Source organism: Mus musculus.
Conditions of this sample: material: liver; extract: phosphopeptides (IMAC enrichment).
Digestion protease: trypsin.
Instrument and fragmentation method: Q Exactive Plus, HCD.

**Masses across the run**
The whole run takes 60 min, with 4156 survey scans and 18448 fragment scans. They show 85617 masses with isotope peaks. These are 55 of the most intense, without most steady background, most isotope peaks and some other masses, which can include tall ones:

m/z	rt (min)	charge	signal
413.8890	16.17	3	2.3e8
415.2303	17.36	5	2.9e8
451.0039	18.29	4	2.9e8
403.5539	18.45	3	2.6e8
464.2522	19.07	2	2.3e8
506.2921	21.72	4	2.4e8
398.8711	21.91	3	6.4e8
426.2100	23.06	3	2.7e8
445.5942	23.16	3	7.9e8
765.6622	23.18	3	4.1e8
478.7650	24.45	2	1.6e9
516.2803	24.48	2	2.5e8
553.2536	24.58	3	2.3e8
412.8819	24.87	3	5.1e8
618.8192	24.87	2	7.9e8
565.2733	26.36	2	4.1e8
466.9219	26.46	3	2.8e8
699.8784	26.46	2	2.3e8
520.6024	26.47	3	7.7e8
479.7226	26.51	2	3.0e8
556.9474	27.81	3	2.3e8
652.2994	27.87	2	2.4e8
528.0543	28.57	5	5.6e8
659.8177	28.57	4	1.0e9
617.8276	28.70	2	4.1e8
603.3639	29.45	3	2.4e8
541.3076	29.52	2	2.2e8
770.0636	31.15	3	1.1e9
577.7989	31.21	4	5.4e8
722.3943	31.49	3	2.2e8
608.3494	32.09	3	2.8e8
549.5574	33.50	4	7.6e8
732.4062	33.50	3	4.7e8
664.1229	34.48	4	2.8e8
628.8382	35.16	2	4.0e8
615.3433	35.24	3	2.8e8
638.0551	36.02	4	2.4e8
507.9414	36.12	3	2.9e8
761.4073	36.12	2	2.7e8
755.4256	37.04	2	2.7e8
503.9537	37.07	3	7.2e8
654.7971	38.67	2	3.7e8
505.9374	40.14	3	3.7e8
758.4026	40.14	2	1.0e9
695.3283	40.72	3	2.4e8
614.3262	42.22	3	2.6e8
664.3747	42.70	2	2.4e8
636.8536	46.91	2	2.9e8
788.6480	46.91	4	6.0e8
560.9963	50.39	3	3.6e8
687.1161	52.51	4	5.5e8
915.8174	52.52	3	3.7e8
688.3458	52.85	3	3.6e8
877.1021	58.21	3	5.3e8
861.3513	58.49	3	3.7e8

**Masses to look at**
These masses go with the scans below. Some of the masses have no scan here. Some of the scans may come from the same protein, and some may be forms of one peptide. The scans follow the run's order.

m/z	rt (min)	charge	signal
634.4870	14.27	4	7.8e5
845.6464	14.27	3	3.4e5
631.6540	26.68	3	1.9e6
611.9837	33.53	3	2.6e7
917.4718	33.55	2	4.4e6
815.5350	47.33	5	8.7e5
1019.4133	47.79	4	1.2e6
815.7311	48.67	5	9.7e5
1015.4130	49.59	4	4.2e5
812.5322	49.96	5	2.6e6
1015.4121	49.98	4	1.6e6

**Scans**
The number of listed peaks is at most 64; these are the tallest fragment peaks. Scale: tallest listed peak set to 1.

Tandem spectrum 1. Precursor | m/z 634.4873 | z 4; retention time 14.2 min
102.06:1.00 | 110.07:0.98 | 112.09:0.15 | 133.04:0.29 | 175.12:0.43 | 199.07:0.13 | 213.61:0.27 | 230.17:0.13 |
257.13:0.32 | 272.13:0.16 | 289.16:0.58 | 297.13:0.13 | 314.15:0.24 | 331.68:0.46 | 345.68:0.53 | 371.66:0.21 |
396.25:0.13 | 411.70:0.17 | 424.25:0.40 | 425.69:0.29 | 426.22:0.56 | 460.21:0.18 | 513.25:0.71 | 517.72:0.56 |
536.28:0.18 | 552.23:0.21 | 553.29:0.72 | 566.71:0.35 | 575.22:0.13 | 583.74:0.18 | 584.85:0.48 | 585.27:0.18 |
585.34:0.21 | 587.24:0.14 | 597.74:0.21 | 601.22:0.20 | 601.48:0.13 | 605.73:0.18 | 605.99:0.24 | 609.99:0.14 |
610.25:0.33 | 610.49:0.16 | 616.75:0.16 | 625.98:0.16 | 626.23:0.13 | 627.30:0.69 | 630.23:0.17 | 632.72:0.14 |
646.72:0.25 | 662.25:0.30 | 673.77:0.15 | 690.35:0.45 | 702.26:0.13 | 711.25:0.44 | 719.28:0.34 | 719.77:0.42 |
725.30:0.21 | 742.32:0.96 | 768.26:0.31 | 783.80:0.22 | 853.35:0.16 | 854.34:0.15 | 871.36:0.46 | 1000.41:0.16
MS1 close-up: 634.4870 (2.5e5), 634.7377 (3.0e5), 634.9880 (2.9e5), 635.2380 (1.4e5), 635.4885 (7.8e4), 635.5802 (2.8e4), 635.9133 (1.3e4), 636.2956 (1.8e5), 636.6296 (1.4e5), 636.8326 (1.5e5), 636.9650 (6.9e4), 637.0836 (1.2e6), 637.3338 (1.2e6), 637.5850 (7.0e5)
Explained peaks: 102.06 = Imm-E, 110.07 = Imm-H, 112.09 = Imm-R-NH3, 133.04 = Imm-C(cam), 175.12 = y1, 213.61 = y3++, 230.17 = intact tag, 257.13 = y4++, 272.13 = y2-NH3, 289.16 = y2, 314.15 = y5++, 345.68 = b4++, 371.66 = y6++, 396.25 = a2, 424.25 = b2, 425.69 = b5++, 426.22 = y3, 460.21 = b6-H3PO4++, 513.25 = y4, 517.72 = b7-H3PO4++, 553.29 = b3, 566.71 = b7++, 597.74 = b8-H3PO4++, 609.99 = parent-H3PO4++++, 627.30 = y5, 630.23 = parent-NH3++++, 646.72 = b8++, 662.25 = b9-H3PO4++, 690.35 = b4, 702.26 = y11++, 711.25 = b9++, 719.28 = b10-H3PO4++, 725.30 = y6-NH3, 742.32 = y6, 768.26 = b10++, 783.80 = b11-H3PO4++, 853.35 = y7-H2O, 854.34 = y7-NH3, 871.36 = y7, 1000.41 = y8
Potential peptides:
#1 [+229.1629]-GHEHC[+57.0215]S[+79.9663]DC[+57.0215]ENEEDNSHNR (confidence 0.99)

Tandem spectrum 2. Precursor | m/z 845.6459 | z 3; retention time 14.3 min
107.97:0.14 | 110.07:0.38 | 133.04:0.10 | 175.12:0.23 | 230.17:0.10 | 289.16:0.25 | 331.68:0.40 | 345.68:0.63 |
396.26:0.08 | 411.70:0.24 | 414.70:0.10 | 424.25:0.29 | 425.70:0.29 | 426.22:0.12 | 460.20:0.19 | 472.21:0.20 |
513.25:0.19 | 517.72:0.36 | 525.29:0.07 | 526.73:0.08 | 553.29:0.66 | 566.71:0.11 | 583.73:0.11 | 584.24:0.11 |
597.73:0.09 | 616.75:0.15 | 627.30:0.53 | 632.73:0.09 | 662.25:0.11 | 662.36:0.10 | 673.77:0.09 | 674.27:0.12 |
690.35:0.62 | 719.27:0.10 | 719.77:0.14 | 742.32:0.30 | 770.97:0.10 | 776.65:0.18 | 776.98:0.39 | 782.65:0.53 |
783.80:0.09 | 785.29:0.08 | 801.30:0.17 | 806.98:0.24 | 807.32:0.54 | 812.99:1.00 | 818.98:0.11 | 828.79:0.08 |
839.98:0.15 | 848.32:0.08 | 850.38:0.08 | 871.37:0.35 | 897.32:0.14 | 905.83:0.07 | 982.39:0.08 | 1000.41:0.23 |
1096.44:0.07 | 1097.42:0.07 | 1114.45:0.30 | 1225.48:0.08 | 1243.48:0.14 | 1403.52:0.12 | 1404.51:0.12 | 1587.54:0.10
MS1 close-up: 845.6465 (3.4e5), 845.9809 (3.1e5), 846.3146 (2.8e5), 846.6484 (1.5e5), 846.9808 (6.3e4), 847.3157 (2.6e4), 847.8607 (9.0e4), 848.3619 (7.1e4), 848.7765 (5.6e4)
The same neutral mass as scan 1, in a different charge state and at about the same time. Shared peaks include that scan's y1, y2, y3, y4, y5, y6, y7 and y8.
Explained peaks: 110.07 = Imm-H, 133.04 = Imm-C(cam), 175.12 = y1, 230.17 = intact tag, 289.16 = y2, 345.68 = b4++, 396.26 = a2, 424.25 = b2, 425.70 = b5++, 426.22 = y3, 460.20 = b6-H3PO4++, 513.25 = y4, 517.72 = b7-H3PO4++, 525.29 = a3, 553.29 = b3, 566.71 = b7++, 597.73 = b8-H3PO4++, 627.30 = y5, 662.25 = b9-H3PO4++, 662.36 = a4, 690.35 = b4, 719.27 = b10-H3PO4++, 719.77 = b10-H3PO4++ isotope, 742.32 = y6, 783.80 = b11-H3PO4++, 812.99 = parent-H3PO4+++, 839.98 = parent-NH3+++, 848.32 = b12-H3PO4++, 850.38 = b5, 871.37 = y7, 905.83 = b13-H3PO4++, 982.39 = y8-H2O, 1000.41 = y8, 1096.44 = y9-H2O, 1097.42 = y9-NH3, 1114.45 = y9, 1225.48 = y10-H2O, 1243.48 = y10, 1403.52 = y11
Potential peptides:
#1 [+229.1629]-GHEHC[+57.0215]S[+79.9663]DC[+57.0215]ENEEDNSHNR (confidence 0.99)

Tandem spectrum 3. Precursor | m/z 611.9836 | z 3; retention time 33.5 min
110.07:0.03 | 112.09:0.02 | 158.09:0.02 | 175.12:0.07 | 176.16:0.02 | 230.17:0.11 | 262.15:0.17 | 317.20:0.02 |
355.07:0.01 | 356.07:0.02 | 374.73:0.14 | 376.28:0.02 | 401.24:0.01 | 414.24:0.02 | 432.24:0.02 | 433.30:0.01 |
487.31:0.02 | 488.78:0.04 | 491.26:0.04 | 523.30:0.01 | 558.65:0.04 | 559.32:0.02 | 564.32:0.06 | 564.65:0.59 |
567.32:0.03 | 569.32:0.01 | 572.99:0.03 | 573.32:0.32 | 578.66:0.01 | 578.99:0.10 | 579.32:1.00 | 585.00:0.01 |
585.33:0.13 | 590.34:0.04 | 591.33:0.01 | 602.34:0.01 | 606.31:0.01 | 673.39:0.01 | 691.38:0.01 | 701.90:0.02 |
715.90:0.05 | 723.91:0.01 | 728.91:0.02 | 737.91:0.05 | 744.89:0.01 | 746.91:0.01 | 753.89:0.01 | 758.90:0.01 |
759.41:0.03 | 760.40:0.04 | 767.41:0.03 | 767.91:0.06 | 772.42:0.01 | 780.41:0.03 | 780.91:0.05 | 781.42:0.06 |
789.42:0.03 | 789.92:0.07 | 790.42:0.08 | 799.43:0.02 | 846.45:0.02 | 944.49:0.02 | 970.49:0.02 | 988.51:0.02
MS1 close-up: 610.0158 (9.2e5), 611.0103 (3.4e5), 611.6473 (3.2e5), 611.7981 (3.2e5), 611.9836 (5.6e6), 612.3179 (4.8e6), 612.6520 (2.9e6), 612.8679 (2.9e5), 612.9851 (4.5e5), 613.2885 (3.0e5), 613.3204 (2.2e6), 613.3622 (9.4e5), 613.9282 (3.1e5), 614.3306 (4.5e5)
Explained peaks: 112.09 = Imm-R-NH3, 158.09 = y1-NH3, 175.12 = y1, 230.17 = intact tag, 262.15 = y2, 317.20 = b1, 374.73 = y4++, 432.24 = y5++, 487.31 = int. K[+229.1629]E, 488.78 = y6++, 491.26 = b3, 523.30 = y7-H3PO4++, 579.32 = parent-H3PO4+++, 590.34 = b4, 602.34 = int. DK[+229.1629]E, 606.31 = parent-NH3+++, 673.39 = b9-H3PO4++, 691.38 = b5, 737.91 = b10-H3PO4++, 760.40 = b6-H3PO4, 846.45 = y5-NH3, 988.51 = b8-H3PO4
Potential peptides:
#1 [+229.1629]-SSSVTS[+79.9663]IDK[+229.1629]ESR (confidence 0.99)

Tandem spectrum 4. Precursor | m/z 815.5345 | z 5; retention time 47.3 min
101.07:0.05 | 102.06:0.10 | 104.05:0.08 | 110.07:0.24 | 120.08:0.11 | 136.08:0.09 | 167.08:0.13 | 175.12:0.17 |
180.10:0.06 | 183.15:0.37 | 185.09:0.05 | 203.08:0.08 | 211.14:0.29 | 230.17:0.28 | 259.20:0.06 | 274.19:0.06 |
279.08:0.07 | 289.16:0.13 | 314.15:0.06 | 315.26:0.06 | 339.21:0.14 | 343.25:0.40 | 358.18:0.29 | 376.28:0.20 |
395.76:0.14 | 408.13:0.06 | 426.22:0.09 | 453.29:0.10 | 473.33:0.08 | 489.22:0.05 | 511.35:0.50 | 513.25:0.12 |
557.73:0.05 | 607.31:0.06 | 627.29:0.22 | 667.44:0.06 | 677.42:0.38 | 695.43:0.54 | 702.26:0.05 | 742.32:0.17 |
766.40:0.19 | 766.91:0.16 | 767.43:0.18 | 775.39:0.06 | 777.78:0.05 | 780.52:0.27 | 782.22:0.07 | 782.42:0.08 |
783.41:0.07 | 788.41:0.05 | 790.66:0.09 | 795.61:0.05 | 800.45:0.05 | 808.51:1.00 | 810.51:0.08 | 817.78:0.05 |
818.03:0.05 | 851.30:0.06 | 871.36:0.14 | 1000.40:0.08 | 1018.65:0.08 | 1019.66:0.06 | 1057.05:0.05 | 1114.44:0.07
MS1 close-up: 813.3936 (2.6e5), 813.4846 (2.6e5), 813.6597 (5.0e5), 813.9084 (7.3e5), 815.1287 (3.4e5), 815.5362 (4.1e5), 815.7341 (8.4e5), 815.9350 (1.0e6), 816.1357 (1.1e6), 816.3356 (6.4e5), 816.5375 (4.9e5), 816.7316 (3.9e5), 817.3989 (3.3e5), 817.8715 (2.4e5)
Explained peaks: 102.06 = Imm-E, 104.05 = Imm-M, 110.07 = Imm-H, 167.08 = int. PS-H2O, 175.12 = y1, 183.15 = int. LP-CO, 185.09 = int. PS, 211.14 = int. LP, 230.17 = intact tag, 279.08 = int. M[+15.9949]M, 289.16 = y2, 314.15 = y5++, 315.26 = a1, 343.25 = b1, 358.18 = int. PLM[+15.9949], 408.13 = int. M[+15.9949]ME, 426.22 = y3, 489.22 = int. PLM[+15.9949]M, 511.35 = b3, 513.25 = y4, 557.73 = y9++, 627.29 = y5, 677.42 = b5-H2O, 695.43 = b5, 702.26 = y11++, 742.32 = y6, 780.52 = a6, 808.51 = b6, 871.36 = y7, 1000.40 = y8, 1018.65 = b8, 1057.05 = y26+++, 1114.44 = y9
Potential peptides:
#1 [+229.1629]-LPAPSLPLM[+15.9949]MEGNGN[+0.9840]GHEHC[+57.0215]S[+79.9663]DC[+57.0215]ENEEDNSHNR (confidence 0.30)
#2 [+229.1629]-LPAPSLPLM[+15.9949]MEGN[+0.9840]GNGHEHC[+57.0215]S[+79.9663]DC[+57.0215]ENEEDNSHNR (confidence 0.25)
#3 [+229.1629]-LPAPSLPLMM[+15.9949]EGNGNGHEHC[+57.0215]S[+79.9663]DC[+57.0215]ENEEDNSHNR picked at isotope +1 (confidence 0.15)
#4 [+229.1629]-LPAPSLPLM[+15.9949]MEGNGNGHEHC[+57.0215]S[+79.9663]DC[+57.0215]ENEEDNSHNR picked at isotope +1 (confidence 0.15)

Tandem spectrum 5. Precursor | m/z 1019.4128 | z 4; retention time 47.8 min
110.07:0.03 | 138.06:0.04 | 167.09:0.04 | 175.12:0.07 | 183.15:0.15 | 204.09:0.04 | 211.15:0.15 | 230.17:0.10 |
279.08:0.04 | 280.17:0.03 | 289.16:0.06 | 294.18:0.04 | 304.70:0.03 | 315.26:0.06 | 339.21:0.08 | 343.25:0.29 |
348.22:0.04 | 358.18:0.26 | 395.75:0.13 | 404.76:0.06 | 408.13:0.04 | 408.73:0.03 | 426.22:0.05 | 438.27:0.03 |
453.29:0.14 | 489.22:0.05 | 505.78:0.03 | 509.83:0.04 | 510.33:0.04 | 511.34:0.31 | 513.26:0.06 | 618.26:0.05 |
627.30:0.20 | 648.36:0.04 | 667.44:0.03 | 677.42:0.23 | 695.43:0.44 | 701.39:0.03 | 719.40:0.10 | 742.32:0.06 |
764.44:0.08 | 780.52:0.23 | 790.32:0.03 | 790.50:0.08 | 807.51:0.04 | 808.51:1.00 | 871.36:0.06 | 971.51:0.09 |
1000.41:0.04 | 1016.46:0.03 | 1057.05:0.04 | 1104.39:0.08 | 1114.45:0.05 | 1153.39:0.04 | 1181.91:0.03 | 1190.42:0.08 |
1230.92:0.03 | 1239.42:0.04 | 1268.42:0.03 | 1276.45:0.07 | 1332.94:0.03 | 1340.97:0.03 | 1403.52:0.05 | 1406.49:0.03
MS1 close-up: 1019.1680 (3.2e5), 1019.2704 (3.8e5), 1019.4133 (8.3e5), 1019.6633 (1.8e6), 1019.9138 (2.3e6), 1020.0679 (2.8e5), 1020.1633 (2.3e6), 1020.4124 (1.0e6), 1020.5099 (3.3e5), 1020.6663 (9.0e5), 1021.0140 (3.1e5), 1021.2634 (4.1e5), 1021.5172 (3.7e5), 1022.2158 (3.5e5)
Explained peaks: 279.08 = int. M[+15.9949]M, 289.16 = y2, 315.26 = a1, 343.25 = b1, 358.18 = int. PLM[+15.9949], 408.13 = int. M[+15.9949]ME, 426.22 = y3, 489.22 = int. PLM[+15.9949]M, 511.34 = b3, 513.26 = y4, 618.26 = int. PLM[+15.9949]ME, 627.30 = y5, 677.42 = b5-H2O, 695.43 = b5, 742.32 = y6, 780.52 = a6, 790.50 = b6-H2O, 808.51 = b6, 871.36 = y7, 1000.41 = y8, 1104.39 = y18-H3PO4++, 1114.45 = y9, 1153.39 = y18++, 1190.42 = y20-H3PO4++, 1239.42 = y20++, 1403.52 = y11
Potential peptides:
#1 [+229.1629]-LPAPSLPLM[+15.9949]MEGNGN[+0.9840]GHEHC[+57.0215]S[+79.9663]DC[+57.0215]ENEEDNSHNR picked at isotope +1 (confidence 0.85)
#2 something else (confidence 0.15)

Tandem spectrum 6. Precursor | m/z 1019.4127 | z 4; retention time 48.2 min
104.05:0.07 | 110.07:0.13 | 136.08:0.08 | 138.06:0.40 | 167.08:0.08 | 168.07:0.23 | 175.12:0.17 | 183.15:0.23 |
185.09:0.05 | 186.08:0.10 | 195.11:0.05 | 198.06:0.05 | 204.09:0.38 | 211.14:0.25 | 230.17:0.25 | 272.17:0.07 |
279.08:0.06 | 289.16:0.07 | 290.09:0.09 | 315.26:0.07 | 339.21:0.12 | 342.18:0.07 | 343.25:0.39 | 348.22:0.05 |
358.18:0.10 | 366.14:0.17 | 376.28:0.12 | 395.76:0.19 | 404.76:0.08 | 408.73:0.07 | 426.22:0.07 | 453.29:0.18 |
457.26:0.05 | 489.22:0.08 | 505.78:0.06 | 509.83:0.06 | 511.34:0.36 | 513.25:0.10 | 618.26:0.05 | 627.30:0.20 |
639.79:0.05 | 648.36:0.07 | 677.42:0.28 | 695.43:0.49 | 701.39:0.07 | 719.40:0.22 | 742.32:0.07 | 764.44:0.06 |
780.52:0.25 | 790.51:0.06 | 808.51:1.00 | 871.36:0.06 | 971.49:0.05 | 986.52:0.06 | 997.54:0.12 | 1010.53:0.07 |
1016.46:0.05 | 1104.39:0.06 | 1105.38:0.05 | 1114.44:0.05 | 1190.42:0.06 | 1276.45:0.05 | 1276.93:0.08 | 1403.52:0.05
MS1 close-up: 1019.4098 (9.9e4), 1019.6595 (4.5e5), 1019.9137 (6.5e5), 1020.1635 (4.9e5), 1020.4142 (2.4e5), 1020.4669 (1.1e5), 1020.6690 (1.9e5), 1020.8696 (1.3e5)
Explained peaks: 104.05 = Imm-M, 110.07 = Imm-H, 167.08 = int. PS-H2O, 175.12 = y1, 183.15 = int. LP-CO, 185.09 = int. PS, 211.14 = int. LP, 230.17 = intact tag, 279.08 = int. MM[+15.9949], 289.16 = y2, 315.26 = a1, 342.18 = int. PLM, 343.25 = b1, 426.22 = y3, 489.22 = int. PLMM[+15.9949], 511.34 = b3, 513.25 = y4, 618.26 = int. PLMM[+15.9949]E, 627.30 = y5, 677.42 = b5-H2O, 695.43 = b5, 742.32 = y6, 780.52 = a6, 790.51 = b6-H2O, 808.51 = b6, 1104.39 = y18-H3PO4++, 1190.42 = y20-H3PO4++, 1403.52 = y11
Potential peptides:
#1 [+229.1629]-LPAPSLPLMM[+15.9949]EGNGN[+0.9840]GHEHC[+57.0215]S[+79.9663]DC[+57.0215]ENEEDNSHNR picked at isotope +1 (confidence 0.70)
#2 [+229.1629]-LPAPSLPLMM[+15.9949]EGN[+0.9840]GNGHEHC[+57.0215]S[+79.9663]DC[+57.0215]ENEEDNSHNR picked at isotope +1 (confidence 0.10)
#3 something else (confidence 0.20)

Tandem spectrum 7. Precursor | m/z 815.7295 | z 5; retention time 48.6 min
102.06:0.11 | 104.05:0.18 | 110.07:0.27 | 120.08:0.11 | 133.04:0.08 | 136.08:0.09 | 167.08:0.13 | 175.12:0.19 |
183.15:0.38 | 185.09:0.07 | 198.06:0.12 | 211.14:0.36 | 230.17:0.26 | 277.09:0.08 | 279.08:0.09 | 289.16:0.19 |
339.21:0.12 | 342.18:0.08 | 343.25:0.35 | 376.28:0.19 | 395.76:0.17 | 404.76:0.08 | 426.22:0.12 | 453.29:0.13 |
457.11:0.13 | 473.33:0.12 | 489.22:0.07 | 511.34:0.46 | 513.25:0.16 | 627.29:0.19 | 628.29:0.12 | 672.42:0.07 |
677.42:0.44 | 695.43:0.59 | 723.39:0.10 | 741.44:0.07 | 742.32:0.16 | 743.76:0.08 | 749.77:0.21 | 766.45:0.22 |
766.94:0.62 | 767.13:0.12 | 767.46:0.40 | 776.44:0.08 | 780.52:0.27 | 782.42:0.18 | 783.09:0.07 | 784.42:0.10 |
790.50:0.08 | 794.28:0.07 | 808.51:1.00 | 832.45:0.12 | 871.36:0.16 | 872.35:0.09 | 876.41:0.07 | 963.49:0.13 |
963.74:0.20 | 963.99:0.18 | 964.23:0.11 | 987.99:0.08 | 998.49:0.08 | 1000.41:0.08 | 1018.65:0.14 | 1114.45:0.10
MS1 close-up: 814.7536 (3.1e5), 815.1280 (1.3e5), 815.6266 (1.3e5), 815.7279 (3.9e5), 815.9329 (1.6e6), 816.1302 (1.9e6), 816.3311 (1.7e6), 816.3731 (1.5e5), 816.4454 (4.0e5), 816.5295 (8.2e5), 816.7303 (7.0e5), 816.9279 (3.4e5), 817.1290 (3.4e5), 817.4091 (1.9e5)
Explained peaks: 102.06 = Imm-E, 104.05 = Imm-M, 110.07 = Imm-H, 133.04 = Imm-C(cam), 167.08 = int. PS-H2O, 175.12 = y1, 183.15 = int. LP-CO, 185.09 = int. PS, 211.14 = int. LP, 230.17 = intact tag, 277.09 = int. M[+15.9949]E, 279.08 = int. MM[+15.9949], 289.16 = y2, 342.18 = int. PLM, 343.25 = b1, 426.22 = y3, 489.22 = int. PLMM[+15.9949], 511.34 = b3, 513.25 = y4, 627.29 = y5, 677.42 = b5-H2O, 695.43 = b5, 742.32 = y6, 780.52 = a6, 790.50 = b6-H2O, 808.51 = b6, 871.36 = y7, 1000.41 = y8, 1018.65 = b8, 1114.45 = y9
Potential peptides:
#1 [+229.1629]-LPAPSLPLMM[+15.9949]EGNGN[+0.9840]GHEHC[+57.0215]S[+79.9663]DC[+57.0215]ENEEDNSHNR picked at isotope +1 (confidence 0.40)
#2 [+229.1629]-LPAPSLPLMM[+15.9949]EGN[+0.9840]GNGHEHC[+57.0215]S[+79.9663]DC[+57.0215]ENEEDNSHNR picked at isotope +1 (confidence 0.35)
#3 [+229.1629]-LPAPSLPLMM[+15.9949]EGNGNGHEHC[+57.0215]S[+79.9663]DC[+57.0215]ENEEDNSHNR picked at isotope +2 (confidence 0.10)
#4 [+229.1629]-LPAPSLPLM[+15.9949]MEGNGNGHEHC[+57.0215]S[+79.9663]DC[+57.0215]ENEEDNSHNR picked at isotope +2 (confidence 0.05)

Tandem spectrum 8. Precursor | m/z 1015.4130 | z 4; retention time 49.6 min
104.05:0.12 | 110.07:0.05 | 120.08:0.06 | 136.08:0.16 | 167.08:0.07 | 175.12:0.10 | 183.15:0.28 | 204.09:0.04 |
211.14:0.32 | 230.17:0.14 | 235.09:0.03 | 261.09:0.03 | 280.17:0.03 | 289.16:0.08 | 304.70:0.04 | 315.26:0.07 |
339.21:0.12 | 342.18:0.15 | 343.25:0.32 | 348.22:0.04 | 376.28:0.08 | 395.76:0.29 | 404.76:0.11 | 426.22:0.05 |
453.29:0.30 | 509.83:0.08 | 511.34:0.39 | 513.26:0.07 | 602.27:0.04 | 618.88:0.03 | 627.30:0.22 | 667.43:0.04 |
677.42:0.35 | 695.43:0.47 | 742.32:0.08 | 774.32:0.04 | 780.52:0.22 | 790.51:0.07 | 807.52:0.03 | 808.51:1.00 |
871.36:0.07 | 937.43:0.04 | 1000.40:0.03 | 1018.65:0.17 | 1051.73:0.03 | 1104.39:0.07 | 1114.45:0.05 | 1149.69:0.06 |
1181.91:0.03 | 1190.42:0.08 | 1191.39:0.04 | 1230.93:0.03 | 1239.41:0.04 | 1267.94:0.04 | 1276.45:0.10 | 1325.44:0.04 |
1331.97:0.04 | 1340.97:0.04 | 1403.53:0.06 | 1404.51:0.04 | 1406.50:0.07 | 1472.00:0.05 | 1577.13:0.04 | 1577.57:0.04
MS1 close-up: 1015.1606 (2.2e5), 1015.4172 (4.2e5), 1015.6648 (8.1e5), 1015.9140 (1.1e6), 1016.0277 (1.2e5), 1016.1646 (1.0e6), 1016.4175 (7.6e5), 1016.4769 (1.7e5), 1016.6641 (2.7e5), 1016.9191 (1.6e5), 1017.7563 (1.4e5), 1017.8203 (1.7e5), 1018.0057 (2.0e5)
Explained peaks: 104.05 = Imm-M, 110.07 = Imm-H, 175.12 = y1, 183.15 = int. LP-CO, 211.14 = int. LP, 230.17 = intact tag, 261.09 = int. ME, 289.16 = y2, 315.26 = a1, 342.18 = int. PLM, 343.25 = b1, 426.22 = y3, 511.34 = b3, 513.26 = y4, 602.27 = int. PLMME, 627.30 = y5, 667.43 = a5, 677.42 = b5-H2O, 695.43 = b5, 742.32 = y6, 780.52 = a6, 790.51 = b6-H2O, 808.51 = b6, 871.36 = y7, 1000.40 = y8, 1018.65 = b8, 1104.39 = y18-H3PO4++, 1114.45 = y9, 1149.69 = b9, 1190.42 = y20-H3PO4++, 1239.41 = y20++, 1403.53 = y11
Potential peptides:
#1 [+229.1629]-LPAPSLPLMMEGNGN[+0.9840]GHEHC[+57.0215]S[+79.9663]DC[+57.0215]ENEEDNSHNR picked at isotope +1 (confidence 0.85)
#2 something else (confidence 0.15)

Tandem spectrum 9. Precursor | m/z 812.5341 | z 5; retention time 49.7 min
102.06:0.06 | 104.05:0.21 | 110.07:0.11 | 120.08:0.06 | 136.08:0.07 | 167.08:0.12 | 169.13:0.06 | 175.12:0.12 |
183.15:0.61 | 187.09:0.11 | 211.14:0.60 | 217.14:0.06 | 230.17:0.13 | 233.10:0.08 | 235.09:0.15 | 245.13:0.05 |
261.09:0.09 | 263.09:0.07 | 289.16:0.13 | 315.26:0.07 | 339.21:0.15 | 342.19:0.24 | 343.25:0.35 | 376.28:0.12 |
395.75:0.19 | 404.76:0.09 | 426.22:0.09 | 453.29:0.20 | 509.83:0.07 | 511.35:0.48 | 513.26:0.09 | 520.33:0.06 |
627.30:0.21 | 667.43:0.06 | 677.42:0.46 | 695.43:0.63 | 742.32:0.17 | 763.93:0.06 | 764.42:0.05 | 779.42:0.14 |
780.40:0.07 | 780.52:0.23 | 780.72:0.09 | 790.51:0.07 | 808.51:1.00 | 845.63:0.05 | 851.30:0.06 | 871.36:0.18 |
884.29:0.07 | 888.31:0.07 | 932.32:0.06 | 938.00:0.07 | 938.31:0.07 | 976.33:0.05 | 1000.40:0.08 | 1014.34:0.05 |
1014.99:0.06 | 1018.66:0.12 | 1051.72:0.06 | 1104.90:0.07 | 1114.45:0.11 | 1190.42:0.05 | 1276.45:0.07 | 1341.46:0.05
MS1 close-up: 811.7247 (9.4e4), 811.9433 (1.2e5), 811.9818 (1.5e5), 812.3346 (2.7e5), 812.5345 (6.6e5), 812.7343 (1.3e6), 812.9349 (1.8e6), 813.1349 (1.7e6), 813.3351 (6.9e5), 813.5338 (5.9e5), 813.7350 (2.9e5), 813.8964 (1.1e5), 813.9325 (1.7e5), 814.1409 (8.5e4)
Explained peaks: 102.06 = Imm-E, 104.05 = Imm-M, 110.07 = Imm-H, 175.12 = y1, 183.15 = int. LP-CO, 211.14 = int. LP, 217.14 = int. LM-CO, 230.17 = intact tag, 233.10 = int. ME-CO, 235.09 = int. MM-CO, 245.13 = int. LM, 261.09 = int. ME, 263.09 = int. MM, 289.16 = y2, 315.26 = a1, 342.19 = int. PLM, 343.25 = b1, 426.22 = y3, 511.35 = b3, 513.26 = y4, 627.30 = y5, 667.43 = a5, 677.42 = b5-H2O, 695.43 = b5, 742.32 = y6, 780.52 = a6, 790.51 = b6-H2O, 808.51 = b6, 871.36 = y7, 1000.40 = y8, 1114.45 = y9, 1190.42 = y20-H3PO4++
Potential peptides:
#1 [+229.1629]-LPAPSLPLMMEGNGN[+0.9840]GHEHC[+57.0215]S[+79.9663]DC[+57.0215]ENEEDNSHNR picked at isotope +1 (confidence 0.65)
#2 [+229.1629]-LPAPSLPLMMEGN[+0.9840]GNGHEHC[+57.0215]S[+79.9663]DC[+57.0215]ENEEDNSHNR picked at isotope +1 (confidence 0.15)
#3 [+229.1629]-LPAPSLPLMMEGNGNGHEHC[+57.0215]S[+79.9663]DC[+57.0215]ENEEDNSHNR picked at isotope +2 (confidence 0.05)

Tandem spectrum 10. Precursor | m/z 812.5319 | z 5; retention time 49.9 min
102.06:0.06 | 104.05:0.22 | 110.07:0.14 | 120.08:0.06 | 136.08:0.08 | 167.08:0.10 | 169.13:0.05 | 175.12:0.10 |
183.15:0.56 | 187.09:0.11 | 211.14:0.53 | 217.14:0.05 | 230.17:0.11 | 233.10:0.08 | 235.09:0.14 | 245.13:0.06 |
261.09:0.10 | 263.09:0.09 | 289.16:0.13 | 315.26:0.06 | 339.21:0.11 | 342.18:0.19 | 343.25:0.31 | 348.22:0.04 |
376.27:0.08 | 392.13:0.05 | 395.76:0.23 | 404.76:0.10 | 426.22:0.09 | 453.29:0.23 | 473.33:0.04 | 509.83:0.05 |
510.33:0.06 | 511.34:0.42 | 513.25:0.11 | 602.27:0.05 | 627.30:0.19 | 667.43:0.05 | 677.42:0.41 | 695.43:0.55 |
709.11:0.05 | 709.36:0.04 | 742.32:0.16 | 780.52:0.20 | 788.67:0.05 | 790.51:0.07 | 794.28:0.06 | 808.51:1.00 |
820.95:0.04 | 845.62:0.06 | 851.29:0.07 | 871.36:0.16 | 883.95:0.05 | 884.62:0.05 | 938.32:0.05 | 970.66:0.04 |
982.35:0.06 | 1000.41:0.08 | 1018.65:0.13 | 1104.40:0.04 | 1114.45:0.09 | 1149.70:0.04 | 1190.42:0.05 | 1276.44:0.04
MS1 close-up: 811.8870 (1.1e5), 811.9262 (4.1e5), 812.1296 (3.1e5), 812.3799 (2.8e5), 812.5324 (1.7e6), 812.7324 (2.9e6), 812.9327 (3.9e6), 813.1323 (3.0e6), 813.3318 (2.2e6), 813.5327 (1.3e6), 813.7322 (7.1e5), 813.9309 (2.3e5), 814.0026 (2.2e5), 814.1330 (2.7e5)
Explained peaks: 102.06 = Imm-E, 104.05 = Imm-M, 110.07 = Imm-H, 175.12 = y1, 183.15 = int. LP-CO, 211.14 = int. LP, 217.14 = int. LM-CO, 230.17 = intact tag, 233.10 = int. ME-CO, 235.09 = int. MM-CO, 245.13 = int. LM, 261.09 = int. ME, 263.09 = int. MM, 289.16 = y2, 315.26 = a1, 342.18 = int. PLM, 343.25 = b1, 392.13 = int. MME, 426.22 = y3, 511.34 = b3, 513.25 = y4, 602.27 = int. PLMME, 627.30 = y5, 667.43 = a5, 677.42 = b5-H2O, 695.43 = b5, 742.32 = y6, 780.52 = a6, 790.51 = b6-H2O, 794.28 = y13-H3PO4++, 808.51 = b6, 871.36 = y7, 1000.41 = y8, 1018.65 = b8, 1104.40 = y18-H3PO4++, 1114.45 = y9, 1149.70 = b9, 1190.42 = y20-H3PO4++
Potential peptides:
#1 [+229.1629]-LPAPSLPLMMEGNGN[+0.9840]GHEHC[+57.0215]S[+79.9663]DC[+57.0215]ENEEDNSHNR picked at isotope +1 (confidence 0.70)
#2 [+229.1629]-LPAPSLPLMMEGN[+0.9840]GNGHEHC[+57.0215]S[+79.9663]DC[+57.0215]ENEEDNSHNR picked at isotope +1 (confidence 0.15)
#3 something else (confidence 0.15)

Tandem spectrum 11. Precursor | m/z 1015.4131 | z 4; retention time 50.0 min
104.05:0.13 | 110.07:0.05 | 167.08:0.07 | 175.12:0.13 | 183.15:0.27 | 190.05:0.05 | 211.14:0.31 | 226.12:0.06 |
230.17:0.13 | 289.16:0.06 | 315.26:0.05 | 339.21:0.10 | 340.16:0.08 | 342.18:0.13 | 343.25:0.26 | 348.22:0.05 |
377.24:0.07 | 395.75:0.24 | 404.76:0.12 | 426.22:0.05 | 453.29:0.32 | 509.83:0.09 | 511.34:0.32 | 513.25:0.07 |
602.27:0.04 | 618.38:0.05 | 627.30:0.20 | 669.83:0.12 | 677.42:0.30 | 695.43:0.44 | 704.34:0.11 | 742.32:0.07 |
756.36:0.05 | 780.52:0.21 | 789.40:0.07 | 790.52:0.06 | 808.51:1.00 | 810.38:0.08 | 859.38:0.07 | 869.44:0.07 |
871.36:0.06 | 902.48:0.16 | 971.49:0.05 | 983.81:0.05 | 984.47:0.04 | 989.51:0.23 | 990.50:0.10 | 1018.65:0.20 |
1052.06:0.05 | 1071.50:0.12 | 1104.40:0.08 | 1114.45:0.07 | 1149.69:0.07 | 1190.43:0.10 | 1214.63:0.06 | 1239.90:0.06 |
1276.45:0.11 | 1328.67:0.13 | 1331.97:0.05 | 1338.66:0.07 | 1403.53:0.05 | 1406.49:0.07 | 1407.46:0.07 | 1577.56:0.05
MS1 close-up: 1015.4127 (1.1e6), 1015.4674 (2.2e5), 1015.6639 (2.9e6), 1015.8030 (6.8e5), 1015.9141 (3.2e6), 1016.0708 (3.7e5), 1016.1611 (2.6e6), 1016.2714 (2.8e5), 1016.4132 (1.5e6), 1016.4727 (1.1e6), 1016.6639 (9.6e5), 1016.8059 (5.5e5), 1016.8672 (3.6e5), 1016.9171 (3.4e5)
Explained peaks: 104.05 = Imm-M, 110.07 = Imm-H, 175.12 = y1, 183.15 = int. LP-CO, 211.14 = int. LP, 230.17 = intact tag, 289.16 = y2, 315.26 = a1, 342.18 = int. PLM, 343.25 = b1, 426.22 = y3, 511.34 = b3, 513.25 = y4, 602.27 = int. PLMME, 627.30 = y5, 677.42 = b5-H2O, 695.43 = b5, 742.32 = y6, 780.52 = a6, 808.51 = b6, 871.36 = y7, 1018.65 = b8, 1104.40 = y18-H3PO4++, 1114.45 = y9, 1149.69 = b9, 1190.43 = y20-H3PO4++, 1403.53 = y11
Potential peptides:
#1 [+229.1629]-LPAPSLPLMMEGNGN[+0.9840]GHEHC[+57.0215]S[+79.9663]DC[+57.0215]ENEEDNSHNR picked at isotope +1 (confidence 0.70)
#2 [+229.1629]-LPAPSLPLMMEGN[+0.9840]GNGHEHC[+57.0215]S[+79.9663]DC[+57.0215]ENEEDNSHNR picked at isotope +1 (confidence 0.15)
#3 something else (confidence 0.15)

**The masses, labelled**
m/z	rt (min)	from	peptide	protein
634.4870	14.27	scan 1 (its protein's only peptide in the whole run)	[+229.1629]-GHEHC[+57.0215]S[+79.9663]DC[+57.0215]ENEEDNSHNR	Nmt1 (rests on one peptide)
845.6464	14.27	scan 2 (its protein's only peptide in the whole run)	[+229.1629]-GHEHC[+57.0215]S[+79.9663]DC[+57.0215]ENEEDNSHNR	Nmt1 (rests on one peptide)
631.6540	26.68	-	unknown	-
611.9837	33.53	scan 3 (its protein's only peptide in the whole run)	[+229.1629]-SSSVTS[+79.9663]IDK[+229.1629]ESR	Stxbp5 (rests on one peptide)
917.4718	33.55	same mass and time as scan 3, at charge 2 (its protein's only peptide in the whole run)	[+229.1629]-SSSVTS[+79.9663]IDK[+229.1629]ESR	Stxbp5 (rests on one peptide)
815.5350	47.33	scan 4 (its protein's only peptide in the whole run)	[+229.1629]-LPAPSLPLM[+15.9949]MEGNGN[+0.9840]GHEHC[+57.0215]S[+79.9663]DC[+57.0215]ENEEDNSHNR (modification uncertain)	Nmt1 (rests on one peptide)
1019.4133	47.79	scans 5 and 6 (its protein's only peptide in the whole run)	[+229.1629]-LPAPSLPLM[+15.9949]MEGNGN[+0.9840]GHEHC[+57.0215]S[+79.9663]DC[+57.0215]ENEEDNSHNR picked at isotope +1	Nmt1 (rests on one peptide)
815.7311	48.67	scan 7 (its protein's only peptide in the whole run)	[+229.1629]-LPAPSLPLMM[+15.9949]EGNGN[+0.9840]GHEHC[+57.0215]S[+79.9663]DC[+57.0215]ENEEDNSHNR picked at isotope +1 (modification uncertain)	Nmt1 (rests on one peptide)
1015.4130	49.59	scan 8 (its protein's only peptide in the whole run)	[+229.1629]-LPAPSLPLMMEGNGN[+0.9840]GHEHC[+57.0215]S[+79.9663]DC[+57.0215]ENEEDNSHNR picked at isotope +1	Nmt1 (rests on one peptide)
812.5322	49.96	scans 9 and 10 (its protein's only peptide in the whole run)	[+229.1629]-LPAPSLPLMMEGNGN[+0.9840]GHEHC[+57.0215]S[+79.9663]DC[+57.0215]ENEEDNSHNR picked at isotope +1 (uncertain)	Nmt1 (rests on one peptide)
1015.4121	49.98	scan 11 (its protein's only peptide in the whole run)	[+229.1629]-LPAPSLPLMMEGNGN[+0.9840]GHEHC[+57.0215]S[+79.9663]DC[+57.0215]ENEEDNSHNR picked at isotope +1 (uncertain)	Nmt1 (rests on one peptide)

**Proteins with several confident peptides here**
- Scans 1, 2, 4, 5, 7, 8, 9, 10 and 11: 2 peptides of Glycylpeptide N-tetradecanoyltransferase 1 (Nmt1, O70310). These scans cover residues 11-43 of its 496 residues. Scan 6 may belong here too.